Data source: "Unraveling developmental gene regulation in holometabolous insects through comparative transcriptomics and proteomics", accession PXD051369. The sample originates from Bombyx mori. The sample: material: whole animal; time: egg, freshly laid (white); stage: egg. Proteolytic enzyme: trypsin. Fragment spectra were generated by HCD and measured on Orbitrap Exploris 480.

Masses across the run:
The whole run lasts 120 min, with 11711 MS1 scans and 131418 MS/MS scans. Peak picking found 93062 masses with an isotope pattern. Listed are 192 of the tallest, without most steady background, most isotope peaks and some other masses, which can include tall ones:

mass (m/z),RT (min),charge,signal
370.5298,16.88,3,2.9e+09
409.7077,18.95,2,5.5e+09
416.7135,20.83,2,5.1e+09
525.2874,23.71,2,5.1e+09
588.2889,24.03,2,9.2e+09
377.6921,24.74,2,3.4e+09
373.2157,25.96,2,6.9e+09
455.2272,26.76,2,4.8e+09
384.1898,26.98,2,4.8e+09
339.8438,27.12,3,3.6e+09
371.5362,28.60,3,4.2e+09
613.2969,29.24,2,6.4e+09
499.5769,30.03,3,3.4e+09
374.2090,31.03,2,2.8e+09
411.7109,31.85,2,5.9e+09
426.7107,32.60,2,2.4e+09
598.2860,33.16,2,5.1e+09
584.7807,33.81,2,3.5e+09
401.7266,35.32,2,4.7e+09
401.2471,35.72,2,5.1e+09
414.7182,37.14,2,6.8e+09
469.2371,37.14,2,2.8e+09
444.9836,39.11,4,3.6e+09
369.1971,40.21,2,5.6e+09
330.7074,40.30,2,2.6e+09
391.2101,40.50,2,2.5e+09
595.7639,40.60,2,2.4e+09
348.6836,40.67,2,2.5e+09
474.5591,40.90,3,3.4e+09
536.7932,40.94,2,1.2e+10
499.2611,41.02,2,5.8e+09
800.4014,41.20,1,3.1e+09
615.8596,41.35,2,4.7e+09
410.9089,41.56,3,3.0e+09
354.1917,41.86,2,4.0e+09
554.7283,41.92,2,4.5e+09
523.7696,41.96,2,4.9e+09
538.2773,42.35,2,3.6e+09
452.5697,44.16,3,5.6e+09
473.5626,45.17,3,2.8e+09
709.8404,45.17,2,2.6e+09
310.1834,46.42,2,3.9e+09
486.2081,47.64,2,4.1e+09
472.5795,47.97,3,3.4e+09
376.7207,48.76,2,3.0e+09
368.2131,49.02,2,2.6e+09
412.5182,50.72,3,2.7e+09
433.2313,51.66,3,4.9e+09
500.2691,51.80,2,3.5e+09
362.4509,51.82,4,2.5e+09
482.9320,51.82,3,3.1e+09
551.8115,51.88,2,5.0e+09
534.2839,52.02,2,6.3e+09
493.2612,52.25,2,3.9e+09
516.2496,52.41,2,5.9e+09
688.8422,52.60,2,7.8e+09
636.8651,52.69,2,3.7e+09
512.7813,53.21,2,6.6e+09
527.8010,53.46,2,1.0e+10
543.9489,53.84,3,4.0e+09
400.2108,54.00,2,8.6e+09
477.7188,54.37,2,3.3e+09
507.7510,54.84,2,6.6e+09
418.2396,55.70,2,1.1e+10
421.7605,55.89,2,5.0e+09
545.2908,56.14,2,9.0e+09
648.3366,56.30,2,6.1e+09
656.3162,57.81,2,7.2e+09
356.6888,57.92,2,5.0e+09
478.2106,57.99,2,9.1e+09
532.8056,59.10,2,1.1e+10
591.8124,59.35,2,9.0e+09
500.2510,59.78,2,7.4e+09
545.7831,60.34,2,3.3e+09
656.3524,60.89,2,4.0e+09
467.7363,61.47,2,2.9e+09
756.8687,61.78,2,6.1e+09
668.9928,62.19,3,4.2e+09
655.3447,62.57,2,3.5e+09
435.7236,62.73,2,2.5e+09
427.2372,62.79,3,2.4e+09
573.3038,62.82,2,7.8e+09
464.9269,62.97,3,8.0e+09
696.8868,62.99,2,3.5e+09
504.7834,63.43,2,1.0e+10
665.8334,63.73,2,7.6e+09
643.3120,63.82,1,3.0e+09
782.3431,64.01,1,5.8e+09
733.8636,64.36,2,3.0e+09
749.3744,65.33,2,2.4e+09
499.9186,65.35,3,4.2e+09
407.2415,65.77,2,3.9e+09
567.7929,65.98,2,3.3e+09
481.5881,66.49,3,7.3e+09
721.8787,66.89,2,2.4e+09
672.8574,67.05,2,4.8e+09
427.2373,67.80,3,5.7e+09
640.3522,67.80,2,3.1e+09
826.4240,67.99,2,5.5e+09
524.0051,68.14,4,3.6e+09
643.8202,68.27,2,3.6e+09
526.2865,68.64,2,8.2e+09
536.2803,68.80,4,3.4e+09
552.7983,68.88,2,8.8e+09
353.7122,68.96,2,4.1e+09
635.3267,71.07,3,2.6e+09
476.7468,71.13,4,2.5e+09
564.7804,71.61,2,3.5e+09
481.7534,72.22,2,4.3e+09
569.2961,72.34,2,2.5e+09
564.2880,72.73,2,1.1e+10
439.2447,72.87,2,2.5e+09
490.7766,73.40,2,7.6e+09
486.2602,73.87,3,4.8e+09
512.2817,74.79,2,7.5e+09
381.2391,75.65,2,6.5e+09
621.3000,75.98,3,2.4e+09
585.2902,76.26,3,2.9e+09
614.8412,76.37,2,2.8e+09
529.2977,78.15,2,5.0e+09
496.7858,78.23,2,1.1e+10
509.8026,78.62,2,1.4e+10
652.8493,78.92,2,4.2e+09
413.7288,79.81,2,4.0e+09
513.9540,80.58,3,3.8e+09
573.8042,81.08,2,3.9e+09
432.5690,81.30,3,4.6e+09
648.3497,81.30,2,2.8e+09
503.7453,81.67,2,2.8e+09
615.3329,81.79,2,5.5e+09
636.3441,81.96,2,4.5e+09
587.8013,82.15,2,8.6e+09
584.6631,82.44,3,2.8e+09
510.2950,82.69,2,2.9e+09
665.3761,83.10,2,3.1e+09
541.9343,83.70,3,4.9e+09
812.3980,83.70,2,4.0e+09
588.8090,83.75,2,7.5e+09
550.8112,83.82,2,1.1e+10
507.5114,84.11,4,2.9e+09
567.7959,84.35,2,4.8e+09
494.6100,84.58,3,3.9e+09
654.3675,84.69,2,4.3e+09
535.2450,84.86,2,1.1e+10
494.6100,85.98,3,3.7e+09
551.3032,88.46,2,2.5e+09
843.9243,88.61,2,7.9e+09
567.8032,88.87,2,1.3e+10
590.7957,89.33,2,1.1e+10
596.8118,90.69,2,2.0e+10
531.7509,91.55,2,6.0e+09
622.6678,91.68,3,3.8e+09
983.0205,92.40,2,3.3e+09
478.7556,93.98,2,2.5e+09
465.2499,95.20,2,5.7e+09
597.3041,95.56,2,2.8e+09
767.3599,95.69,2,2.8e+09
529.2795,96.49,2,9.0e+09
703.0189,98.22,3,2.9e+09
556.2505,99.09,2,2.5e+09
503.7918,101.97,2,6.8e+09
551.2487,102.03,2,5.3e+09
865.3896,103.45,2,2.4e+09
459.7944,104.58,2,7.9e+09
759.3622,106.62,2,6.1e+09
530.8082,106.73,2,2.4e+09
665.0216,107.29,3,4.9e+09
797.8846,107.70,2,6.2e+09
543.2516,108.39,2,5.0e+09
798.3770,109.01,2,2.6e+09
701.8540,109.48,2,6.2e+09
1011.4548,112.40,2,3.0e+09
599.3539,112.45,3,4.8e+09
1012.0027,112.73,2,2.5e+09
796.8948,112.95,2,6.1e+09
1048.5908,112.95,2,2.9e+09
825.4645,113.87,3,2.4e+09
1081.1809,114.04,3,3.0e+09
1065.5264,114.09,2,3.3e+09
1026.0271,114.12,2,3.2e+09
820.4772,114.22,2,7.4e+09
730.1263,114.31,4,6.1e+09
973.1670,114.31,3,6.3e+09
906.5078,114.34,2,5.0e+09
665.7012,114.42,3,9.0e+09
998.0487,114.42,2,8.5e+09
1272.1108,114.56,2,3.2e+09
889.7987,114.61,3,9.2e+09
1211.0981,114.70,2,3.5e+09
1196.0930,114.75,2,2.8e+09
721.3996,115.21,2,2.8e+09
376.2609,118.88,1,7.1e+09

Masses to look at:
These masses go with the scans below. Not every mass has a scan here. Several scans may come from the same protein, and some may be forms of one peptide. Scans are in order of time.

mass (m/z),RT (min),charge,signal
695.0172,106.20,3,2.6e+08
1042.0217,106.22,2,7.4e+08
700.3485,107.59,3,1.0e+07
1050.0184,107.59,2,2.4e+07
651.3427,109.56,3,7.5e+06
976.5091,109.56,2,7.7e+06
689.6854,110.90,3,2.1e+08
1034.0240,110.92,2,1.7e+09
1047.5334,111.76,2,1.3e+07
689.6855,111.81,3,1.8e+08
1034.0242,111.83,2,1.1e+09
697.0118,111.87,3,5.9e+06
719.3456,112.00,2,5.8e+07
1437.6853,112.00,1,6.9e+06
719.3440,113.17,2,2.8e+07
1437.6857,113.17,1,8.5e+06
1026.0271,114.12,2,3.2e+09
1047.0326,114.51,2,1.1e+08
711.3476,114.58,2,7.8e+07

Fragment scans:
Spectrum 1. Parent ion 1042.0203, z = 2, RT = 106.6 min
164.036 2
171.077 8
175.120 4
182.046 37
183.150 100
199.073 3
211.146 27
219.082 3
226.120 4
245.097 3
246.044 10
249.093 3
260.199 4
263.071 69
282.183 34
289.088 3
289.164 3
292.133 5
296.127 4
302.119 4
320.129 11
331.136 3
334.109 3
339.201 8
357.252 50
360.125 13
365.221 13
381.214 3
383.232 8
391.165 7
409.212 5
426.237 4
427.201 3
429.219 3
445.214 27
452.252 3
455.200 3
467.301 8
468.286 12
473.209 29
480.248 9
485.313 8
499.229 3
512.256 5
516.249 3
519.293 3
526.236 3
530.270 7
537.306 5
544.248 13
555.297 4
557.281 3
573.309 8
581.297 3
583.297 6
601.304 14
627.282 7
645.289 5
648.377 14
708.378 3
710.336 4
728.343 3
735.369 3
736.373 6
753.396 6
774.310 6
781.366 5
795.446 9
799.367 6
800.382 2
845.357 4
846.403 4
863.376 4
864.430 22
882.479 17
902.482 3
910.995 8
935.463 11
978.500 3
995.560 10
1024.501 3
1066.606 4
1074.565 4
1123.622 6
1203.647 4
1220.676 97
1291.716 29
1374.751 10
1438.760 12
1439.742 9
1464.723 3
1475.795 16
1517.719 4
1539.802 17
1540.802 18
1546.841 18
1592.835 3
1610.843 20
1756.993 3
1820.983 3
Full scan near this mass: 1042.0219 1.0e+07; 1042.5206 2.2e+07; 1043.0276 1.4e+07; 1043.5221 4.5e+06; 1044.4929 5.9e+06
Ranked matches:
#1 DM[Oxidation]PIATM[Oxidation]APGALSFYQPLK | 99%
Fragment annotation: y2 (260.199), y3 (357.252), y4 (485.313), y5 (648.377), y6 (795.446), y7 (882.479), y8 (995.560), y9 (1066.606), y10 (1123.622), y11 (1220.676), y12 (1291.716), y13 (1438.760), y14 (1539.802), y15 (1610.843), y17 (1820.983), y17++ (910.995), b2 (263.071), b3 (360.125), b4 (473.209), b5 (544.248), b6 (645.289), b8 (863.376), y4-H2O (467.301), y4-NH3 (468.286), y11-NH3 (1203.647), y13-CH4SO (1374.751), y14-CH4SO (1475.795), y15-CH4SO (1546.841), y15-H2O (1592.835), y17-NH3++ (902.482), b2-CH4SO (199.073), b3-CH4SO (296.127), b4-CH4SO (409.212), b4-H2O (455.200), b5-CH4SO (480.248), b5-H2O (526.236), b6-CH4SO (581.297), b6-H2O (627.282), b8-CH4SO (799.367), b8-H2O (845.357), a4 (445.214), a5 (516.249), int(PI-CO) (183.150), int(PI) (211.146), int(M[Oxidation]A) (219.082), int(QP) (226.120), int(M[Oxidation]P) (245.097), int(TM[Oxidation]) (249.093), int(PIA) (282.183), int(YQ) (292.133), int(ATM[Oxidation]-H2O) (302.119), int(ATM[Oxidation]) (320.129), int(PIAT) (383.232), int(ATM[Oxidation]A) (391.165), int(PGALS) (426.237), int(M[Oxidation]PIA) (429.219), int(PIATM[Oxidation]) (530.270), int(PGALSF) (573.309), int(PIATM[Oxidation]A) (601.304), y14 isotope (1540.802)

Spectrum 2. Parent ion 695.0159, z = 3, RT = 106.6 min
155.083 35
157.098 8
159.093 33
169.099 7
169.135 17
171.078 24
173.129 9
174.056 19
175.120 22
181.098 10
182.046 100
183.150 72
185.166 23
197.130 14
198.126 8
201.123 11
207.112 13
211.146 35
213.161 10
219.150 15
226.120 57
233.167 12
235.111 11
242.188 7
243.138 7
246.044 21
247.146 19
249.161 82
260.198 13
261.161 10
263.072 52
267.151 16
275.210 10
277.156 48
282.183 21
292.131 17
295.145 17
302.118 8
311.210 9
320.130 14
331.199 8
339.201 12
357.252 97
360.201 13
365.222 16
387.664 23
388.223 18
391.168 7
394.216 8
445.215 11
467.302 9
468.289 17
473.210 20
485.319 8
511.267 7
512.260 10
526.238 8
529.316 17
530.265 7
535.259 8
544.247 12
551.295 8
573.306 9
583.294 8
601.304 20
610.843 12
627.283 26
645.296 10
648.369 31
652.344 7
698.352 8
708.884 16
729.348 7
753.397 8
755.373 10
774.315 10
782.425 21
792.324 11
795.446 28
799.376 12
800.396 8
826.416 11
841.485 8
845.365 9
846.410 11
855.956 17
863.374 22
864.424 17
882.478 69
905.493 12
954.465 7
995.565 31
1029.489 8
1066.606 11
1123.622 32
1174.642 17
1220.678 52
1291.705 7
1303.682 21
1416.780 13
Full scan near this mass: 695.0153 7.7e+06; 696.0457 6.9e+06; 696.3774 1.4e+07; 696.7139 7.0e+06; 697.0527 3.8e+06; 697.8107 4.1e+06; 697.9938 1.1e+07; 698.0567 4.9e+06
Same neutral mass as scan 1, in a different charge state and at about the same time. Shared peaks include scan 1's y3, y6, y7, y8, y9, y10, y11 and y12.
Ranked matches:
#1 DM[Oxidation]PIATM[Oxidation]APGALSFYQPLK | 99%
Fragment annotation: y2 (260.198), y3 (357.252), y6 (795.446), y7 (882.478), y8 (995.565), y9 (1066.606), y10 (1123.622), y11 (1220.678), y11++ (610.843), y12 (1291.705), b2 (263.072), b4 (473.210), b5 (544.247), b6 (645.296), b8 (863.374), y2-H2O (242.188), y4-H2O (467.302), y4-NH3 (468.289), b5-H2O (526.238), b6-H2O (627.283), b7-H2O (774.315), b8-CH4SO (799.376), b8-H2O (845.365), a4 (445.215), int(APG) (226.120), int(PIA) (282.183), int(ATM[Oxidation]-H2O) (302.118), int(ATM[Oxidation]) (320.130), int(ATM[Oxidation]A) (391.168), int(PIATM[Oxidation]) (530.265), int(PGALSF) (573.306), int(PIATM[Oxidation]A) (601.304)

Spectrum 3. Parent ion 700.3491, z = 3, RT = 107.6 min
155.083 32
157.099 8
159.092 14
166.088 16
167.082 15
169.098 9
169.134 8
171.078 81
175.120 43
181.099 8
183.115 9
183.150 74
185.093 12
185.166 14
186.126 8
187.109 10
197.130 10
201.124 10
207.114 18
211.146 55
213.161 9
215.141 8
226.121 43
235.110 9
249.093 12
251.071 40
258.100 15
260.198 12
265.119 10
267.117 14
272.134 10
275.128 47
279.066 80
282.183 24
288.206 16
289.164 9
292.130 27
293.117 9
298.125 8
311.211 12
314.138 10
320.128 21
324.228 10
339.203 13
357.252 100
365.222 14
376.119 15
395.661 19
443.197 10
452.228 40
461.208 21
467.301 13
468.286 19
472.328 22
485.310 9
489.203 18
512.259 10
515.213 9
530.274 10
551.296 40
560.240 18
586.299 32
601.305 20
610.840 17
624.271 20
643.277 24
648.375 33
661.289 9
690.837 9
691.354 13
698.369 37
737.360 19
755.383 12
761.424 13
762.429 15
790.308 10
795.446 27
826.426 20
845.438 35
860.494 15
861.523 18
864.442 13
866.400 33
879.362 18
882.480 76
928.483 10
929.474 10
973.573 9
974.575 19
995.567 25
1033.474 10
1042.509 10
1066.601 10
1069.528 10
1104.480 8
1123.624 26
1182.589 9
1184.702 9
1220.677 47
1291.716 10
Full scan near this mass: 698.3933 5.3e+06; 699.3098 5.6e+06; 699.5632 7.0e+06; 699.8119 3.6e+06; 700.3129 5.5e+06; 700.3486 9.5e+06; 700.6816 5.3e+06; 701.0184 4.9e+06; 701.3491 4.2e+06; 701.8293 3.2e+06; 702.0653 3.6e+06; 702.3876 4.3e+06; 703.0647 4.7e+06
Compared with scan 1, this peptide measures about 16.00 Da heavier. The peaks in common include scan 1's y5, y6, y7, y8, y9, y10, y11 and y12. Shifted by that mass: scan 1's b2 to 279.066, b3 to 376.119, b4 to 489.203, b5 to 560.240, b6 to 661.289.
Ranked matches:
#1 DM[Dioxidation]PIATM[Oxidation]APGALSFYQPLK | 85%
Fragment annotation: y2 (260.198), y3 (357.252), y4 (485.310), y5 (648.375), y6 (795.446), y7 (882.480), y8 (995.567), y9 (1066.601), y10 (1123.624), y11 (1220.677), y11++ (610.840), y12 (1291.716), b2 (279.066), b3 (376.119), b4 (489.203), b5 (560.240), b6 (661.289), b8 (879.362), b11 (1104.480), y4-H2O (467.301), y4-NH3 (468.286), b6-H2O (643.277), b7-H2O (790.308), a2 (251.071), a4 (461.208), int(APG) (226.121), int(PIA) (282.183), int(ATM[Oxidation]) (320.128), int(QPL) (339.203), int(PIATM[Oxidation]A) (601.305)

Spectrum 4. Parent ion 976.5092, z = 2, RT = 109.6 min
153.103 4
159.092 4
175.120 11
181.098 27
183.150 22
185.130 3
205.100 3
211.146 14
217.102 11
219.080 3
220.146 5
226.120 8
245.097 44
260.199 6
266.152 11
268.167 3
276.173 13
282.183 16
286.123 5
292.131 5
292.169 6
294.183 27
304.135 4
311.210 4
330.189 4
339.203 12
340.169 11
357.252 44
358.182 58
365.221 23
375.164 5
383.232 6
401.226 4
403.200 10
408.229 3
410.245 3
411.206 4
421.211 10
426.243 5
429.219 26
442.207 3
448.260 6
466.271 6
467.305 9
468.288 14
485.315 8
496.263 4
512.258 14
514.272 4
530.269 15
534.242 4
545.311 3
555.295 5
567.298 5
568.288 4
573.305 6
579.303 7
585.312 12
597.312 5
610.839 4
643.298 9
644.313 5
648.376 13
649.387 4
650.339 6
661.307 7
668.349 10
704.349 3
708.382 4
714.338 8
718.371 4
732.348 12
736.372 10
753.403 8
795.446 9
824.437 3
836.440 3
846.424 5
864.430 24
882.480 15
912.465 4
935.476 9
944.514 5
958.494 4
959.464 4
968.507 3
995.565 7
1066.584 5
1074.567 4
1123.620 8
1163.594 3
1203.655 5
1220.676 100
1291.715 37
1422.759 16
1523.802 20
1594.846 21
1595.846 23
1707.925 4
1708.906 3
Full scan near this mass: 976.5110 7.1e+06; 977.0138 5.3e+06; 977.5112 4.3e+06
Relative to scan 2, the neutral mass is about 131.02 Da lighter. The peaks in common include that scan's y3, y6, y7, y8, y10, y11, y11++ and y12. Shifted by that mass: scan 2's b8 to 732.348 (b7 here).
Ranked matches:
#1 M[Oxidation]PIATMAPGALSFYQPLK | 90%
#2 MP[Oxidation]IATMAPGALSFYQPLK | 5%
Positional isomers that this scan does not fully resolve.
Fragment annotation, assuming the first: y2 (260.199), y3 (357.252), y4 (485.315), y5 (648.376), y6 (795.446), y7 (882.480), y8 (995.565), y10 (1123.620), y11 (1220.676), y11++ (610.839), y12 (1291.715), y13 (1422.759), y14 (1523.802), y15 (1594.846), y16 (1707.925), b2 (245.097), b3 (358.182), b4 (429.219), b5 (530.269), b6 (661.307), b7 (732.348), y4-NH3 (468.288), y11-NH3 (1203.655), y14-H2O++ (753.403), b2-CH4SO (181.098), b3-CH4SO (294.183), b3-H2O (340.169), b4-CH4SO (365.221), b4-H2O (411.206), b5-CH4SO (466.271), b5-H2O (512.258), b6-CH4SO (597.312), b6-H2O (643.298), b7-CH4SO (668.349), b7-H2O (714.338), a2 (217.102), a3 (330.189), a4 (401.226), a7 (704.349), p-CH4SO++ (944.514), int(PI-CO) (183.150), int(IA) (185.130), int(PI) (211.146), int(QP) (226.120), int(PIA) (282.183), int(ATM-H2O) (286.123), int(YQ) (292.131), int(ATM) (304.135), int(QPL) (339.203), int(PIAT) (383.232), int(PIATM) (514.272), int(PGALSF) (573.305), int(PIATMA) (585.312), y15 isotope (1595.846)

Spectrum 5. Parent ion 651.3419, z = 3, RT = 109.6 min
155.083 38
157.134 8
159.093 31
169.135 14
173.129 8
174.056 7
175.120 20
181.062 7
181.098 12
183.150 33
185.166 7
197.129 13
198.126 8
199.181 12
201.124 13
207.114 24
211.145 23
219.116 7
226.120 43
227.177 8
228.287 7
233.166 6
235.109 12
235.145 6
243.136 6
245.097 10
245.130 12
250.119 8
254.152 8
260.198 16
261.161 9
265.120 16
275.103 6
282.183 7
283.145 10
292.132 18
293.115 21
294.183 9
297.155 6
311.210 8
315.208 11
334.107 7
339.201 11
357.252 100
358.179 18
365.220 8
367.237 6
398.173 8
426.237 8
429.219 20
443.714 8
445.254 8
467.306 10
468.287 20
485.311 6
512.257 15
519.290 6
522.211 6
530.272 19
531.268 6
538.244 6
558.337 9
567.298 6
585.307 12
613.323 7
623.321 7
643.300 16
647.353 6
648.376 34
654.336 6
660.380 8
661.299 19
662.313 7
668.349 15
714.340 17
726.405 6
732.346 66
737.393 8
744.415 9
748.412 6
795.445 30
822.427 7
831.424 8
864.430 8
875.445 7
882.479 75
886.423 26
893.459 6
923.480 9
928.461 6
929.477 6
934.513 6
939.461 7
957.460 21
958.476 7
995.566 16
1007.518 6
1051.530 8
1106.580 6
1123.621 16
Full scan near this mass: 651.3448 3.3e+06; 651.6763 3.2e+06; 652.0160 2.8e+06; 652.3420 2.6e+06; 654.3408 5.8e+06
The same neutral mass as scan 4, at another charge and at about the same time. Recurring here: that scan's y2, y3, y4, y5, y6, y7, y8 and y10.
Ranked matches:
#1 M[Oxidation]PIATMAPGALSFYQPLK | 98%
Fragment annotation: y2 (260.198), y3 (357.252), y4 (485.311), y5 (648.376), y6 (795.445), y7 (882.479), y8 (995.566), y10 (1123.621), b2 (245.097), b3 (358.179), b4 (429.219), b5 (530.272), b7 (732.346), b9 (886.423), b10 (957.460), y4-NH3 (468.287), b2-CH4SO (181.098), b3-CH4SO (294.183), b4-CH4SO (365.220), b5-H2O (512.257), b6-H2O (643.300), b7-CH4SO (668.349), b7-H2O (714.340), b9-CH4SO (822.427), b10-CH4SO (893.459), int(PG) (155.083), int(LS-CO) (173.129), int(PI-CO) (183.150), int(QP-CO) (198.126), int(LS) (201.124), int(SF-CO) (207.114), int(PI) (211.145), int(QP) (226.120), int(SF) (235.109), int(PIA) (282.183), int(YQ) (292.132), int(APGA) (297.155), int(SFY) (398.173), int(PGALS) (426.237), int(PIATMA) (585.307)

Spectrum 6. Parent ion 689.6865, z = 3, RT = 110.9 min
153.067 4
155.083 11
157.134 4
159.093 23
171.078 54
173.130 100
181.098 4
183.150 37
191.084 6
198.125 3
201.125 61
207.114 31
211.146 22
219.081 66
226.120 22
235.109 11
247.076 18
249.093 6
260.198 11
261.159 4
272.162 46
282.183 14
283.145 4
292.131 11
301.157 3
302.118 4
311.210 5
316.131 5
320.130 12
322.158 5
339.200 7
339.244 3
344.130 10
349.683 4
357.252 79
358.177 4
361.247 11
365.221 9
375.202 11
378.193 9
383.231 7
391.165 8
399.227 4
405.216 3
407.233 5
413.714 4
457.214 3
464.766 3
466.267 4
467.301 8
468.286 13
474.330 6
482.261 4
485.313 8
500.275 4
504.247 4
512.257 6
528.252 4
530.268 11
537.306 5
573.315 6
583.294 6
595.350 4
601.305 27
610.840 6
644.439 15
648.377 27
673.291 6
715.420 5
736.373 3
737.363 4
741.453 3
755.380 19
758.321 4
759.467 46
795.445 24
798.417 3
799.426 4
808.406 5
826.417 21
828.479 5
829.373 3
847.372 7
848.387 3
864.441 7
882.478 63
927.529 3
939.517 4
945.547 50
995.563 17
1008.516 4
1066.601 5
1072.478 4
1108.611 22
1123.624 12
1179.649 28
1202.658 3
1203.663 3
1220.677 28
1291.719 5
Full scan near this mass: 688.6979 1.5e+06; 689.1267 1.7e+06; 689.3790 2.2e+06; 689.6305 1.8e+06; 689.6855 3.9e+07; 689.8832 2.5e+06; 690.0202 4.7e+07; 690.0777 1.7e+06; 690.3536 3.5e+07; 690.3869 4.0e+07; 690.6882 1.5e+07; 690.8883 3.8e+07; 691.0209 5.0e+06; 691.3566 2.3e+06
Relative to scan 2, the neutral mass is about 15.99 Da lighter. Recurring here: that scan's y6, y7, y8, y9, y10, y11, y11++ and y12. Shifted by that mass: scan 2's b2 to 247.076, b4 to 457.214, b5 to 528.252, b8 to 847.372.
Ranked matches:
#1 DMPIATM[Oxidation]APGALSFYQPLK | 99%
Fragment annotation: y2 (260.198), y3 (357.252), y4 (485.313), y5 (648.377), y6 (795.445), y7 (882.478), y8 (995.563), y9 (1066.601), y10 (1123.624), y11 (1220.677), y11++ (610.840), y12 (1291.719), b2 (247.076), b3 (344.130), b4 (457.214), b5 (528.252), b8 (847.372), b11 (1072.478), y3-H2O (339.244), y4-H2O (467.301), y4-NH3 (468.286), y11-H2O (1202.658), b7-H2O (758.321), a2 (219.081), a3 (316.131), int(APG) (226.120), int(ALS) (272.162), int(PIA) (282.183), int(ATM[Oxidation]-H2O) (302.118), int(ATM[Oxidation]) (320.130), int(PIAT) (383.231), int(ATM[Oxidation]A) (391.165), int(PIATM[Oxidation]) (530.268), int(PIATM[Oxidation]A) (601.305), y11-H2O isotope (1203.663)

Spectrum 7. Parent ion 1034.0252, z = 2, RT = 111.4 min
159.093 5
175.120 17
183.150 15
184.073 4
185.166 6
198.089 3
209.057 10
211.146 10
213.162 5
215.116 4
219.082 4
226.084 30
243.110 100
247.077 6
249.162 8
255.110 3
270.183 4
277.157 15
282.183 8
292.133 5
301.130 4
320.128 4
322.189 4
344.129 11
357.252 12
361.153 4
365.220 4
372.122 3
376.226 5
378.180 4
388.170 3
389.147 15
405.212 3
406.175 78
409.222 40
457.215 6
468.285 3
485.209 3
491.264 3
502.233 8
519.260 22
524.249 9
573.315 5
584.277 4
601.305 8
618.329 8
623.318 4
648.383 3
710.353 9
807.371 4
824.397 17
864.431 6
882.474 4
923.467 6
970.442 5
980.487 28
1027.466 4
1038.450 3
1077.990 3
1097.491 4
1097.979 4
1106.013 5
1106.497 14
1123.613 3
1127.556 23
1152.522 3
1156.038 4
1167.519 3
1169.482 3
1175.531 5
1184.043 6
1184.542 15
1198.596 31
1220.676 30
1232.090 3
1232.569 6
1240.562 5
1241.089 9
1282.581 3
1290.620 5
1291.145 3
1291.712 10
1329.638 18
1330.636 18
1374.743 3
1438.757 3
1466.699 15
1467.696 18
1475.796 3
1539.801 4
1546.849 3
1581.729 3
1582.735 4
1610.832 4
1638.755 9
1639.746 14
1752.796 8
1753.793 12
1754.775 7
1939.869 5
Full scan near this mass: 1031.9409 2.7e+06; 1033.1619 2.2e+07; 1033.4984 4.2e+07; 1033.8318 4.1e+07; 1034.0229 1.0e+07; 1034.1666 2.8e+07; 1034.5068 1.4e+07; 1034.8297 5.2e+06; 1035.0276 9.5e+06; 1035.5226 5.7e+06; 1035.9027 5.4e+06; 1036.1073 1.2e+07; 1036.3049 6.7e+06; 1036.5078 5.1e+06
The same neutral mass as scan 6, at another charge and at about the same time. Shared peaks include that scan's b3, b4, y3, y5, y7, y10, y11 and y12.
Ranked matches:
#1 DMPIATM[Oxidation]APGALSFYQPLK | 90%
Fragment annotation: y3 (357.252), y5 (648.383), y7 (882.474), y10 (1123.613), y11 (1220.676), y12 (1291.712), y13 (1438.757), y14 (1539.801), y15 (1610.832), b2 (247.077), b3 (344.129), b4 (457.215), b15 (1582.735), y4-NH3 (468.285), y13-CH4SO (1374.743), y14-CH4SO (1475.796), a2 (219.082)
Likely co-fragmented peptide: NQYLVLGVGTNWNGDHMAFGVNSVDSFR, 3+, precursor 1033.16. Ions: y1 (175.120), b2 (243.110), y2 (322.189), b3 (406.175), y3 (409.222), b4 (519.260), y4 (524.249), b5 (618.329), y5 (623.318), y6 (710.353), y7 (824.397), y8 (923.467), y9 (980.487), y10 (1127.556), y11 (1198.596), y12 (1329.638), y13 (1466.699), y14 (1581.729), y15 (1638.755), y16 (1752.796)

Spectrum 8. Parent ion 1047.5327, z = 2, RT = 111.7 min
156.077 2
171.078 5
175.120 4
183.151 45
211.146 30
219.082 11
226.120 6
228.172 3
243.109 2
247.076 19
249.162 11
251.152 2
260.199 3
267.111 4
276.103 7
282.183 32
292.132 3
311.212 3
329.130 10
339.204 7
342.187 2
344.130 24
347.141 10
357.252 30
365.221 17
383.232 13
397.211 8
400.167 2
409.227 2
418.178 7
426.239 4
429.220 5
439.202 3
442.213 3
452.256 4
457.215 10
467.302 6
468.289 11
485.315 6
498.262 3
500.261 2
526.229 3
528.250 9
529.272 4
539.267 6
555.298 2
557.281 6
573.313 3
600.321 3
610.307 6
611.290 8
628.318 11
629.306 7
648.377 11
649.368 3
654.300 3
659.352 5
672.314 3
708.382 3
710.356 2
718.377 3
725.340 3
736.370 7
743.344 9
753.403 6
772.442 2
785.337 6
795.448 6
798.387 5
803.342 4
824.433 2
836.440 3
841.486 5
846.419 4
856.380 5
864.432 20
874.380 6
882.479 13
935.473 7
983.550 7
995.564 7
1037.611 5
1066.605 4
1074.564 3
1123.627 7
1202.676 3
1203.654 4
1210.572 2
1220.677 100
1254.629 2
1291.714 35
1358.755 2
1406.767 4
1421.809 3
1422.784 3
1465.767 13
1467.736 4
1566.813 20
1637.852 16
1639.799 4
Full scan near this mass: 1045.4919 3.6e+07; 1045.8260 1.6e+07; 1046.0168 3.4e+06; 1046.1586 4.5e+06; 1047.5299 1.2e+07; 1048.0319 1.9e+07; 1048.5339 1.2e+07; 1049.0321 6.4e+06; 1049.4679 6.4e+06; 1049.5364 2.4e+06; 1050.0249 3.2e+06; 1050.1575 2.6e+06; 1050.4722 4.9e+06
Ranked matches: unidentified

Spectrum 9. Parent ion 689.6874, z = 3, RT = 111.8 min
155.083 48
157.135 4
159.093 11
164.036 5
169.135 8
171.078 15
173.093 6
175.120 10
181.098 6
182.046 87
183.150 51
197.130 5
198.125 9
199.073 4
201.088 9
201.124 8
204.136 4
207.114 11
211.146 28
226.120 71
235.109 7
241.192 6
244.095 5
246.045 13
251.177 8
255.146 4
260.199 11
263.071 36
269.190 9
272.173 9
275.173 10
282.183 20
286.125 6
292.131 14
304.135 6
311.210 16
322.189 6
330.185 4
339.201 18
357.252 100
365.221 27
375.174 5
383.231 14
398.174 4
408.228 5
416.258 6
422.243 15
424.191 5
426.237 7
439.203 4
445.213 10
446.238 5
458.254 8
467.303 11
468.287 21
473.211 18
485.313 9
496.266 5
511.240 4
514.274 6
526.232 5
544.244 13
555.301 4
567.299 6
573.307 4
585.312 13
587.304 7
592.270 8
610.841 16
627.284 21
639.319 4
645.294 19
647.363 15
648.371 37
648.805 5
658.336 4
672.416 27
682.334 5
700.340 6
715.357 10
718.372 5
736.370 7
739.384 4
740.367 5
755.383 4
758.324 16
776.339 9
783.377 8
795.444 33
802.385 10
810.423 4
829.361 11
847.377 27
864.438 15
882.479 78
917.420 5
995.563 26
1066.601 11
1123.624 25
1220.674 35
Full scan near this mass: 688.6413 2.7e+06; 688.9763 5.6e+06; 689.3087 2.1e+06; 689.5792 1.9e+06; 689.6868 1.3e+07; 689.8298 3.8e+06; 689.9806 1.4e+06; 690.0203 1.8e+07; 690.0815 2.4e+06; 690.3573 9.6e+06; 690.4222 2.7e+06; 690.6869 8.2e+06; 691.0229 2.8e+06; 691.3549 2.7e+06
The same precursor as scan 6. A modification may sit on another residue here, which would move the fragments between the two sites. Recurring here: scan 6's y5, y6, y7, y8, y9, y10, y11 and y11++.
Ranked matches:
#1 DM[Oxidation]PIATMAPGALSFYQPLK | 99%
Fragment annotation: y2 (260.199), y3 (357.252), y4 (485.313), y5 (648.371), y6 (795.444), y7 (882.479), y8 (995.563), y9 (1066.601), y10 (1123.624), y11 (1220.674), y11++ (610.841), b2 (263.071), b4 (473.211), b5 (544.244), b6 (645.294), b7 (776.339), b8 (847.377), y4-H2O (467.303), y4-NH3 (468.287), b2-CH4SO (199.073), b5-H2O (526.232), b6-H2O (627.284), b7-H2O (758.324), b8-CH4SO (783.377), b8-H2O (829.361), a4 (445.213), int(APG) (226.120), int(PIA) (282.183), int(ATM-H2O) (286.125), int(ATM) (304.135), int(ATMA) (375.174), int(PIAT) (383.231), int(SFY) (398.174), int(PGALS) (426.237), int(FYQ) (439.203), int(PIATM) (514.274), int(PGALSF) (573.307), int(PIATMA) (585.312)
Likely co-fragmented peptide: AEVYSHVHMELISVDQDSGAEWPR, 4+, precursor 689.58. Ions: y1 (175.120), b2 (201.088), y2 (272.173), y3 (458.254), y5 (658.336), y6 (715.357), y7 (802.385), y8 (917.420)

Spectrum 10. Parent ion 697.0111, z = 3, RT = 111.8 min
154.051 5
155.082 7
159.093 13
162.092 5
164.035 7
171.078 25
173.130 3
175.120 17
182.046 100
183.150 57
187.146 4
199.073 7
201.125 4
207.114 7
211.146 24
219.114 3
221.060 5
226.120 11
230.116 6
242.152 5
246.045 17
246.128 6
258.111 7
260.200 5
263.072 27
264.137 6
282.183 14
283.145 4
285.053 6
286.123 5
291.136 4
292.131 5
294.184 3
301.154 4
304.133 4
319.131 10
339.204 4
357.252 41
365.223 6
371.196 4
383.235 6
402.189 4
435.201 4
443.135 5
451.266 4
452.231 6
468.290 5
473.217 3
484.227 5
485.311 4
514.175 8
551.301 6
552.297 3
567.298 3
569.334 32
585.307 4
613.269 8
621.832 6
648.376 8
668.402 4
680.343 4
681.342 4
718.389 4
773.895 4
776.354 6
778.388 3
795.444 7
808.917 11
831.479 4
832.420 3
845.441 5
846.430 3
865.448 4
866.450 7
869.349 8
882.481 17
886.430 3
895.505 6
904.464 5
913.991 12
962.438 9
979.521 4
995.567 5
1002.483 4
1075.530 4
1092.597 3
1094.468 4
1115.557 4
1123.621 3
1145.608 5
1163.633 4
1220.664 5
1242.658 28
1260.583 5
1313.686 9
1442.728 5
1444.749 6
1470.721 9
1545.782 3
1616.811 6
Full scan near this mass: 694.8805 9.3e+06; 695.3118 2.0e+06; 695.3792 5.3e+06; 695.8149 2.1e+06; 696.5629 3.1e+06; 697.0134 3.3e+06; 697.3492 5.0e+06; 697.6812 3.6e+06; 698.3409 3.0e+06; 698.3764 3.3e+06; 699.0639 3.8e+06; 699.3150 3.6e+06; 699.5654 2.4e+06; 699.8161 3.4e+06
Ranked matches: no peptide assigned

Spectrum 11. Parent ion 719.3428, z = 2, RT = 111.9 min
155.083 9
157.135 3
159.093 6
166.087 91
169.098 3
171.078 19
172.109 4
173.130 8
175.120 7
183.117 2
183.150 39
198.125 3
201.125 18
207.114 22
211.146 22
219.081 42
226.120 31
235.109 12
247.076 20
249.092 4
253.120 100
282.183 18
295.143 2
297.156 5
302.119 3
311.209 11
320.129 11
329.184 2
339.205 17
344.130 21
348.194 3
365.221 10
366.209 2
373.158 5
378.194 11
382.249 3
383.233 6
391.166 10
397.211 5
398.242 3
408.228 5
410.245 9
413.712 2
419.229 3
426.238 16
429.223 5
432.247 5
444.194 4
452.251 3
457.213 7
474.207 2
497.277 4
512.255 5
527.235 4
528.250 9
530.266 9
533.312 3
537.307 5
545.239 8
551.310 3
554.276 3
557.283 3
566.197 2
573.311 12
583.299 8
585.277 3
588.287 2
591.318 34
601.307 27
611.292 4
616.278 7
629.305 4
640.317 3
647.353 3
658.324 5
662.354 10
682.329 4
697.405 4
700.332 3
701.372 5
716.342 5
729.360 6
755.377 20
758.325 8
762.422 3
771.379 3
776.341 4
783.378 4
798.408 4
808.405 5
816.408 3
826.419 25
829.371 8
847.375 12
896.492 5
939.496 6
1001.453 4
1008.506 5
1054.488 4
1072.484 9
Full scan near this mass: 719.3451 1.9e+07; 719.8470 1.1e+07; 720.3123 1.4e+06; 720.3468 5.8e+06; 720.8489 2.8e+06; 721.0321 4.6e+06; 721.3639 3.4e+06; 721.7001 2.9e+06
Relative to scan 7, this peptide measures about 629.36 Da lighter. Recurring here: that scan's b2, b3 and b4. Moved by the same mass: that scan's y11 to 591.318 (y6 here), y12 to 662.354 (y7 here).
Ranked matches:
#1 DMPIATM[Oxidation]APGALSF | 99%
Fragment annotation: y1 (166.087), y2 (253.120), y3 (366.209), y6 (591.318), y7 (662.354), b2 (247.076), b3 (344.130), b4 (457.213), b5 (528.250), b6 (629.305), b7 (776.341), b8 (847.375), b10 (1001.453), b11 (1072.484), y2-H2O (235.109), y3-H2O (348.194), y4-H2O (419.229), y6-H2O (573.311), b6-H2O (611.292), b7-H2O (758.325), b8-CH4SO (783.378), b8-H2O (829.371), b11-H2O (1054.488), a2 (219.081), a4 (429.223), a6 (601.307), int(PG) (155.083), int(AP) (169.098), int(LS-CO) (173.130), int(PI-CO) (183.150), int(LS) (201.125), int(PI) (211.146), int(APG) (226.120), int(TM[Oxidation]) (249.092), int(PIA) (282.183), int(APGA) (297.156), int(ATM[Oxidation]-H2O) (302.119), int(ATM[Oxidation]) (320.129), int(GALS) (329.184), int(PGAL) (339.205), int(M[Oxidation]APG) (373.158), int(PIAT) (383.233), int(ATM[Oxidation]A) (391.166), int(PGALS) (426.238), int(PIATM[Oxidation]) (530.266)

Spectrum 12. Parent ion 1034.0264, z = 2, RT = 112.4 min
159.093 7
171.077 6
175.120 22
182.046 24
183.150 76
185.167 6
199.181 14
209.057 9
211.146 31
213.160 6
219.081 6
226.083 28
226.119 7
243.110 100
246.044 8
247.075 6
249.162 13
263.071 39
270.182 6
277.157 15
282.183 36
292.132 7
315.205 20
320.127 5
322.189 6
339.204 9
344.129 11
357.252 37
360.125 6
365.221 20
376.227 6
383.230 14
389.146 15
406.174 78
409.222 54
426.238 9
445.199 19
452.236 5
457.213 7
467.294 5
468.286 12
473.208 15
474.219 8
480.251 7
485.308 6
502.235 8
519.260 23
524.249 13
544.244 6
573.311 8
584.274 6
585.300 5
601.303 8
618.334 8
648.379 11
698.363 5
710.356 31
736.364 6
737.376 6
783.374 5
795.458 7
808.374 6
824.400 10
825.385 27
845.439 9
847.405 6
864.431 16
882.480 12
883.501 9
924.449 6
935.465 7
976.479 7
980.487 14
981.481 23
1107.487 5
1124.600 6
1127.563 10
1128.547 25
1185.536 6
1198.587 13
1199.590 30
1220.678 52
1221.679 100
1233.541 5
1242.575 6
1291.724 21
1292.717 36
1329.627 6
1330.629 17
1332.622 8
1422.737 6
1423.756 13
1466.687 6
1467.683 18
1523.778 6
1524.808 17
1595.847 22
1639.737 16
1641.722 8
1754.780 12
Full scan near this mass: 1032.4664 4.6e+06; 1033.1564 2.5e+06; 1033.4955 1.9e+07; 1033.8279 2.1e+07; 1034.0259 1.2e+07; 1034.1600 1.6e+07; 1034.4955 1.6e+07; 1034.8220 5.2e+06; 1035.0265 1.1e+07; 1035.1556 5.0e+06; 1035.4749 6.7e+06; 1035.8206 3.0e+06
Same neutral mass as scan 6, at another charge. A modification may sit on another residue here, which would move the fragments between the two sites. Recurring here: scan 6's y3, y4, y5, y6, y7, y11 and y12.
Ranked matches:
#1 DM[Oxidation]PIATMAPGALSFYQPLK | 90%
Fragment annotation: y3 (357.252), y4 (485.308), y5 (648.379), y6 (795.458), y7 (882.480), y11 (1220.678), y12 (1291.724), y13 (1422.737), y14 (1523.778), b2 (263.071), b3 (360.125), b4 (473.208), b5 (544.244), y4-NH3 (468.286), y16-H2O++ (845.439), b5-CH4SO (480.251), b8-CH4SO (783.374)

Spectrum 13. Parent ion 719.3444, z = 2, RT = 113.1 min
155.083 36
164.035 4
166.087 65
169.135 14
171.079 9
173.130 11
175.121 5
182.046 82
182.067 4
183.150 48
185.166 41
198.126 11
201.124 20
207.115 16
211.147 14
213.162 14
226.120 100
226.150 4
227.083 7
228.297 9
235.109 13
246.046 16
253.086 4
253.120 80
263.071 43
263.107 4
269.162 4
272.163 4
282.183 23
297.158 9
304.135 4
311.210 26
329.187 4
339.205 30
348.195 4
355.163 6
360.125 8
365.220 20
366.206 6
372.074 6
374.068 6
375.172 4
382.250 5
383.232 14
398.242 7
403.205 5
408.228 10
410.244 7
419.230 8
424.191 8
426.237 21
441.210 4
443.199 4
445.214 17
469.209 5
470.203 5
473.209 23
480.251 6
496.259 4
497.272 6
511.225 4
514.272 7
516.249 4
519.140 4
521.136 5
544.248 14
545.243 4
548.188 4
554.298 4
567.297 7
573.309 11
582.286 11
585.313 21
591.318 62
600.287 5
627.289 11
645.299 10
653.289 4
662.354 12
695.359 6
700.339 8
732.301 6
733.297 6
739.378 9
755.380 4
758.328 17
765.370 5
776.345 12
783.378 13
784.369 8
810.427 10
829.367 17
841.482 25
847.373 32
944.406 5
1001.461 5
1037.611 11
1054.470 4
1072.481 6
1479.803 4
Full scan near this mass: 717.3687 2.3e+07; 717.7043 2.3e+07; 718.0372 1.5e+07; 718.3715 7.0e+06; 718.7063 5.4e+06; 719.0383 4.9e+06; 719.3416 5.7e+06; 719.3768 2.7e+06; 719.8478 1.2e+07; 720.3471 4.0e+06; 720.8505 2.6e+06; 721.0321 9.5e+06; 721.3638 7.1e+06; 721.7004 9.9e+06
The same precursor as scan 11. A modification may sit on another residue here, which would move the fragments between the two sites. The peaks in common include scan 11's b8, b10, b11, y1, y2, y3, y6 and y7.
Ranked matches:
#1 DM[Oxidation]PIATMAPGALSF | 99%
Fragment annotation: y1 (166.087), y2 (253.120), y3 (366.206), y6 (591.318), y7 (662.354), b2 (263.071), b3 (360.125), b4 (473.209), b5 (544.248), b6 (645.299), b7 (776.345), b8 (847.373), b10 (1001.461), b11 (1072.481), y2-H2O (235.109), y3-H2O (348.195), y4-H2O (419.230), y6-H2O (573.309), b5-CH4SO (480.251), b6-H2O (627.289), b7-H2O (758.328), b8-CH4SO (783.378), b8-H2O (829.367), b11-H2O (1054.470), a4 (445.214), a5 (516.249), int(APG) (226.120), int(ALS) (272.163), int(PIA) (282.183), int(APGA) (297.158), int(ATM) (304.135), int(GALS) (329.187), int(PGAL) (339.205), int(ATMA) (375.172), int(PIAT) (383.232), int(PGALS) (426.237), int(PIATM) (514.272), int(PIATMA) (585.313)

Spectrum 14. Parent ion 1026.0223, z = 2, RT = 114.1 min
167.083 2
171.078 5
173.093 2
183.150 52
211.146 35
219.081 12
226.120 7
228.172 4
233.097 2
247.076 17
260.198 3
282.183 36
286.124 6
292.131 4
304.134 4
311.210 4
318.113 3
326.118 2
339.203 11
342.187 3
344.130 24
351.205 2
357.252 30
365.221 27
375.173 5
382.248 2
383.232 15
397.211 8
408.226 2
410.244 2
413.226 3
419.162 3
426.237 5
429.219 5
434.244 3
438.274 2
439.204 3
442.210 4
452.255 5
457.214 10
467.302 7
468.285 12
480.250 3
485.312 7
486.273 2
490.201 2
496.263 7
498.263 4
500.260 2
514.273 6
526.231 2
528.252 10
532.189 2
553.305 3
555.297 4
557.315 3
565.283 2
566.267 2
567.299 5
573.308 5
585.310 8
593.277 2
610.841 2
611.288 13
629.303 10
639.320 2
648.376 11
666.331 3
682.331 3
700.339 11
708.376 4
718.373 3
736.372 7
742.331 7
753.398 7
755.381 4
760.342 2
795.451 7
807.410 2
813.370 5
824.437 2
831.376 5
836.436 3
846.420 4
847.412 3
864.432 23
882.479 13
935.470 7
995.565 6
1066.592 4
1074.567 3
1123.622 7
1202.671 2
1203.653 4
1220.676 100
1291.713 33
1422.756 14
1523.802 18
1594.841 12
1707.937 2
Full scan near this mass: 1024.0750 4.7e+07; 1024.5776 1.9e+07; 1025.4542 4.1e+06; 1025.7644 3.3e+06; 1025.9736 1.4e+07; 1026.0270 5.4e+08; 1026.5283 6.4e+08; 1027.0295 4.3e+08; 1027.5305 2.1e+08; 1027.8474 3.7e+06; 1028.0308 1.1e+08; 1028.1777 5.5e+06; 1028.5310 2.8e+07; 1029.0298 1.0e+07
Against scan 7, the neutral mass is about 16.01 Da lighter. Recurring here: scan 7's b3, b4, y3, y5, y7, y10, y11 and y12. Shifted by that mass: that scan's y13 to 1422.756, y14 to 1523.802, y15 to 1594.841.
Ranked matches:
#1 DMPIATMAPGALSFYQPLK | 99%
Fragment annotation: y2 (260.198), y3 (357.252), y4 (485.312), y5 (648.376), y6 (795.451), y7 (882.479), y8 (995.565), y9 (1066.592), y10 (1123.622), y11 (1220.676), y11++ (610.841), y12 (1291.713), y13 (1422.756), y14 (1523.802), y15 (1594.841), y16 (1707.937), b2 (247.076), b3 (344.130), b4 (457.214), b5 (528.252), b6 (629.303), b7 (760.342), b8 (831.376), y4-H2O (467.302), y4-NH3 (468.285), y10-H2O++ (553.305), y11-H2O (1202.671), y11-NH3 (1203.653), y14-H2O++ (753.398), b3-H2O (326.118), b4-H2O (439.204), b6-H2O (611.288), b7-H2O (742.331), b8-H2O (813.370), a2 (219.081), a4 (429.219), a5 (500.260), int(AT) (173.093), int(PI-CO) (183.150), int(PI) (211.146), int(QP) (226.120), int(TM) (233.097), int(PIA) (282.183), int(ATM-H2O) (286.124), int(YQ) (292.131), int(ATM) (304.134), int(QPL) (339.203), int(MPI) (342.187), int(ATMA) (375.173), int(PIAT) (383.232), int(MPIA) (413.226), int(PGALS) (426.237), int(PIATM) (514.273), int(SFYQ) (526.231), int(PGALSF) (573.308), int(PIATMA) (585.310)

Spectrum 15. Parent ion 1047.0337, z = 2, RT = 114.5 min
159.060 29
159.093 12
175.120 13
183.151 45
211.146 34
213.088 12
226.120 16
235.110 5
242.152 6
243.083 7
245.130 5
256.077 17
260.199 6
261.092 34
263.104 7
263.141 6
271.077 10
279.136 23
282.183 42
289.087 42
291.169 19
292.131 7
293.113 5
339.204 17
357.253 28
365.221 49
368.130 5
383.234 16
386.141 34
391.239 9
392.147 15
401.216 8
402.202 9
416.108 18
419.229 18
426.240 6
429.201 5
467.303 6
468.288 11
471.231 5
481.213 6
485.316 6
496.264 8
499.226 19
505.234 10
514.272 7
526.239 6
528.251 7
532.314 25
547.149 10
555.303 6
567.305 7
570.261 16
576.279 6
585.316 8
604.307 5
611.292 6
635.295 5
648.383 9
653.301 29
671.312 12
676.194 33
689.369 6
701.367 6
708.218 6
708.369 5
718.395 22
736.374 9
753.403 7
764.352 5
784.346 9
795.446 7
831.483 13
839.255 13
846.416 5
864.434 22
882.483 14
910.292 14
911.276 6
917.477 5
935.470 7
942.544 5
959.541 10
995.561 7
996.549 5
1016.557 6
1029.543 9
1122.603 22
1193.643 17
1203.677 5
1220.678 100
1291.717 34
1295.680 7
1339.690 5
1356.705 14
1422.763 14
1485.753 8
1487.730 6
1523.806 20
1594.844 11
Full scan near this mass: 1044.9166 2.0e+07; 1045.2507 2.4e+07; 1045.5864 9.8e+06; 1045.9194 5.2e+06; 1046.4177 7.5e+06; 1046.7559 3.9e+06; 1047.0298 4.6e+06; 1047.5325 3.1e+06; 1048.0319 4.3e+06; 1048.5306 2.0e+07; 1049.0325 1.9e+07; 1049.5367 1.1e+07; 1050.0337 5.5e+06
Relative to scan 1, the neutral mass is about 10.03 Da heavier. The peaks in common include scan 1's y3, y4, y5, y6, y7, y8, y11 and y12.
Ranked matches:
#1 [Delta:H(2)C(2)]-DM[Oxidation]PIATMAPGALSFYQPLK | 85%
Fragment annotation: y2 (260.199), y3 (357.253), y4 (485.316), y5 (648.383), y6 (795.446), y7 (882.483), y8 (995.561), y11 (1220.678), y12 (1291.717), y13 (1422.763), y14 (1523.806), y15 (1594.844), b2 (289.087), b3 (386.141), b4 (499.226), b5 (570.261), b6 (671.312), y4-H2O (467.303), y4-NH3 (468.288), y14-H2O++ (753.403), b2-H2O (271.077), b3-H2O (368.130), b4-H2O (481.213), b6-H2O (653.301), b7-H2O (784.346), a2 (261.092), a4 (471.231), int(APG) (226.120), int(GAL) (242.152), int(PIA) (282.183), int(QPL) (339.204), int(PIAT) (383.234), int(PGALS) (426.240), int(PIATM) (514.272), int(PIATMA) (585.316)

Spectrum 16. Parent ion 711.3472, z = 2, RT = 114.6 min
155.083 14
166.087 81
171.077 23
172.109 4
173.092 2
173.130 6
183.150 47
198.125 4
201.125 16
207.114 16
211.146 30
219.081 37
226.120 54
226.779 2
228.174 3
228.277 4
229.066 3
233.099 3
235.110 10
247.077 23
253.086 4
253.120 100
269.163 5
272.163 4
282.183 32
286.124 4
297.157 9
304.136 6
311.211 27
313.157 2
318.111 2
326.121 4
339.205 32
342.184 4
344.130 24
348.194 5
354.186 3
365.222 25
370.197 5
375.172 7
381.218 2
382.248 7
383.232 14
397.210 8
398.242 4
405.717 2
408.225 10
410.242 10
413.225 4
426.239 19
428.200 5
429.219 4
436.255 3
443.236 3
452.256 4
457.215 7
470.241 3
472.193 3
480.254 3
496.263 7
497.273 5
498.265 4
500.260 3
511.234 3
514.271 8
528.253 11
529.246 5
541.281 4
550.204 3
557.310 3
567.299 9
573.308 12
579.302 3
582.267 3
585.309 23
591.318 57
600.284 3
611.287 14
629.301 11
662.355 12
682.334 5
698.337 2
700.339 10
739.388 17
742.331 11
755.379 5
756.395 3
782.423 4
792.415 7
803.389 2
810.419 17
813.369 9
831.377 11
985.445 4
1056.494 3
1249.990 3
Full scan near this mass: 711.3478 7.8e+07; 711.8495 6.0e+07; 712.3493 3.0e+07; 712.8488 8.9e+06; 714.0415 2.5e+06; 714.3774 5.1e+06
Relative to scan 11, the neutral mass is about 15.99 Da lighter. Shared peaks include scan 11's b3, b4, b5, b6, y1, y2, y6 and y7. Moved by the same mass: scan 11's b8 to 831.377, b11 to 1056.494.
Ranked matches:
#1 DMPIATMAPGALSF | 99%
Fragment annotation: y1 (166.087), y2 (253.120), y6 (591.318), y7 (662.355), b2 (247.077), b3 (344.130), b4 (457.215), b5 (528.253), b6 (629.301), b8 (831.377), b11 (1056.494), y2-H2O (235.110), y3-H2O (348.194), y6-H2O (573.308), b2-H2O (229.066), b3-H2O (326.121), b6-H2O (611.287), b7-H2O (742.331), b8-H2O (813.369), a2 (219.081), a4 (429.219), a5 (500.260), a8 (803.389), int(PG) (155.083), int(AT) (173.092), int(LS-CO) (173.130), int(PI-CO) (183.150), int(LS) (201.125), int(PI) (211.146), int(APG) (226.120), int(TM) (233.099), int(ALS) (272.163), int(PIA) (282.183), int(ATM-H2O) (286.124), int(APGA) (297.157), int(ATM) (304.136), int(PGAL) (339.205), int(MPI) (342.184), int(ATMA) (375.172), int(PIAT) (383.232), int(MPIA) (413.225), int(PGALS) (426.239), int(PIATM) (514.271), int(PIATMA) (585.309)

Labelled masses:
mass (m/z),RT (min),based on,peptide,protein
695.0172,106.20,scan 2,DM[Oxidation]PIATM[Oxidation]APGALSFYQPLK,VG
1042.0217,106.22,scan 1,DM[Oxidation]PIATM[Oxidation]APGALSFYQPLK,VG
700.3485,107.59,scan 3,DM[Dioxidation]PIATM[Oxidation]APGALSFYQPLK,VG
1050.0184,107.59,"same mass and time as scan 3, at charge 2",DM[Dioxidation]PIATM[Oxidation]APGALSFYQPLK,VG
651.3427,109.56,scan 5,M[Oxidation]PIATMAPGALSFYQPLK,VG
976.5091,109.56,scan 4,M[Oxidation]PIATMAPGALSFYQPLK (site uncertain),VG
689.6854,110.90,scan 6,DMPIATM[Oxidation]APGALSFYQPLK,VG
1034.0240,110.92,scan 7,DMPIATM[Oxidation]APGALSFYQPLK,VG
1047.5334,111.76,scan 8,unlabelled,-
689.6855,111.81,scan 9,DM[Oxidation]PIATMAPGALSFYQPLK,VG
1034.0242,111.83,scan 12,DM[Oxidation]PIATMAPGALSFYQPLK,VG
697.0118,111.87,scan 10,unlabelled,-
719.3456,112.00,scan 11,DMPIATM[Oxidation]APGALSF,VG
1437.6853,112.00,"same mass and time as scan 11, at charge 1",DMPIATM[Oxidation]APGALSF,VG
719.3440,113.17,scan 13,DM[Oxidation]PIATMAPGALSF,VG
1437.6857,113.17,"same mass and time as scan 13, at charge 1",DM[Oxidation]PIATMAPGALSF,VG
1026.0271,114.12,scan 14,DMPIATMAPGALSFYQPLK,VG
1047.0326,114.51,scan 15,[Delta:H(2)C(2)]-DM[Oxidation]PIATMAPGALSFYQPLK,VG
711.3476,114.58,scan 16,DMPIATMAPGALSF,VG

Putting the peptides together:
- Scans 1, 2, 3, 4, 5, 6, 7, 9, 11, 12, 13, 14, 15 and 16: 3 peptides of Vitellogenin (VG, Q27309). These scans cover residues 1415-1433 of its 1782 residues.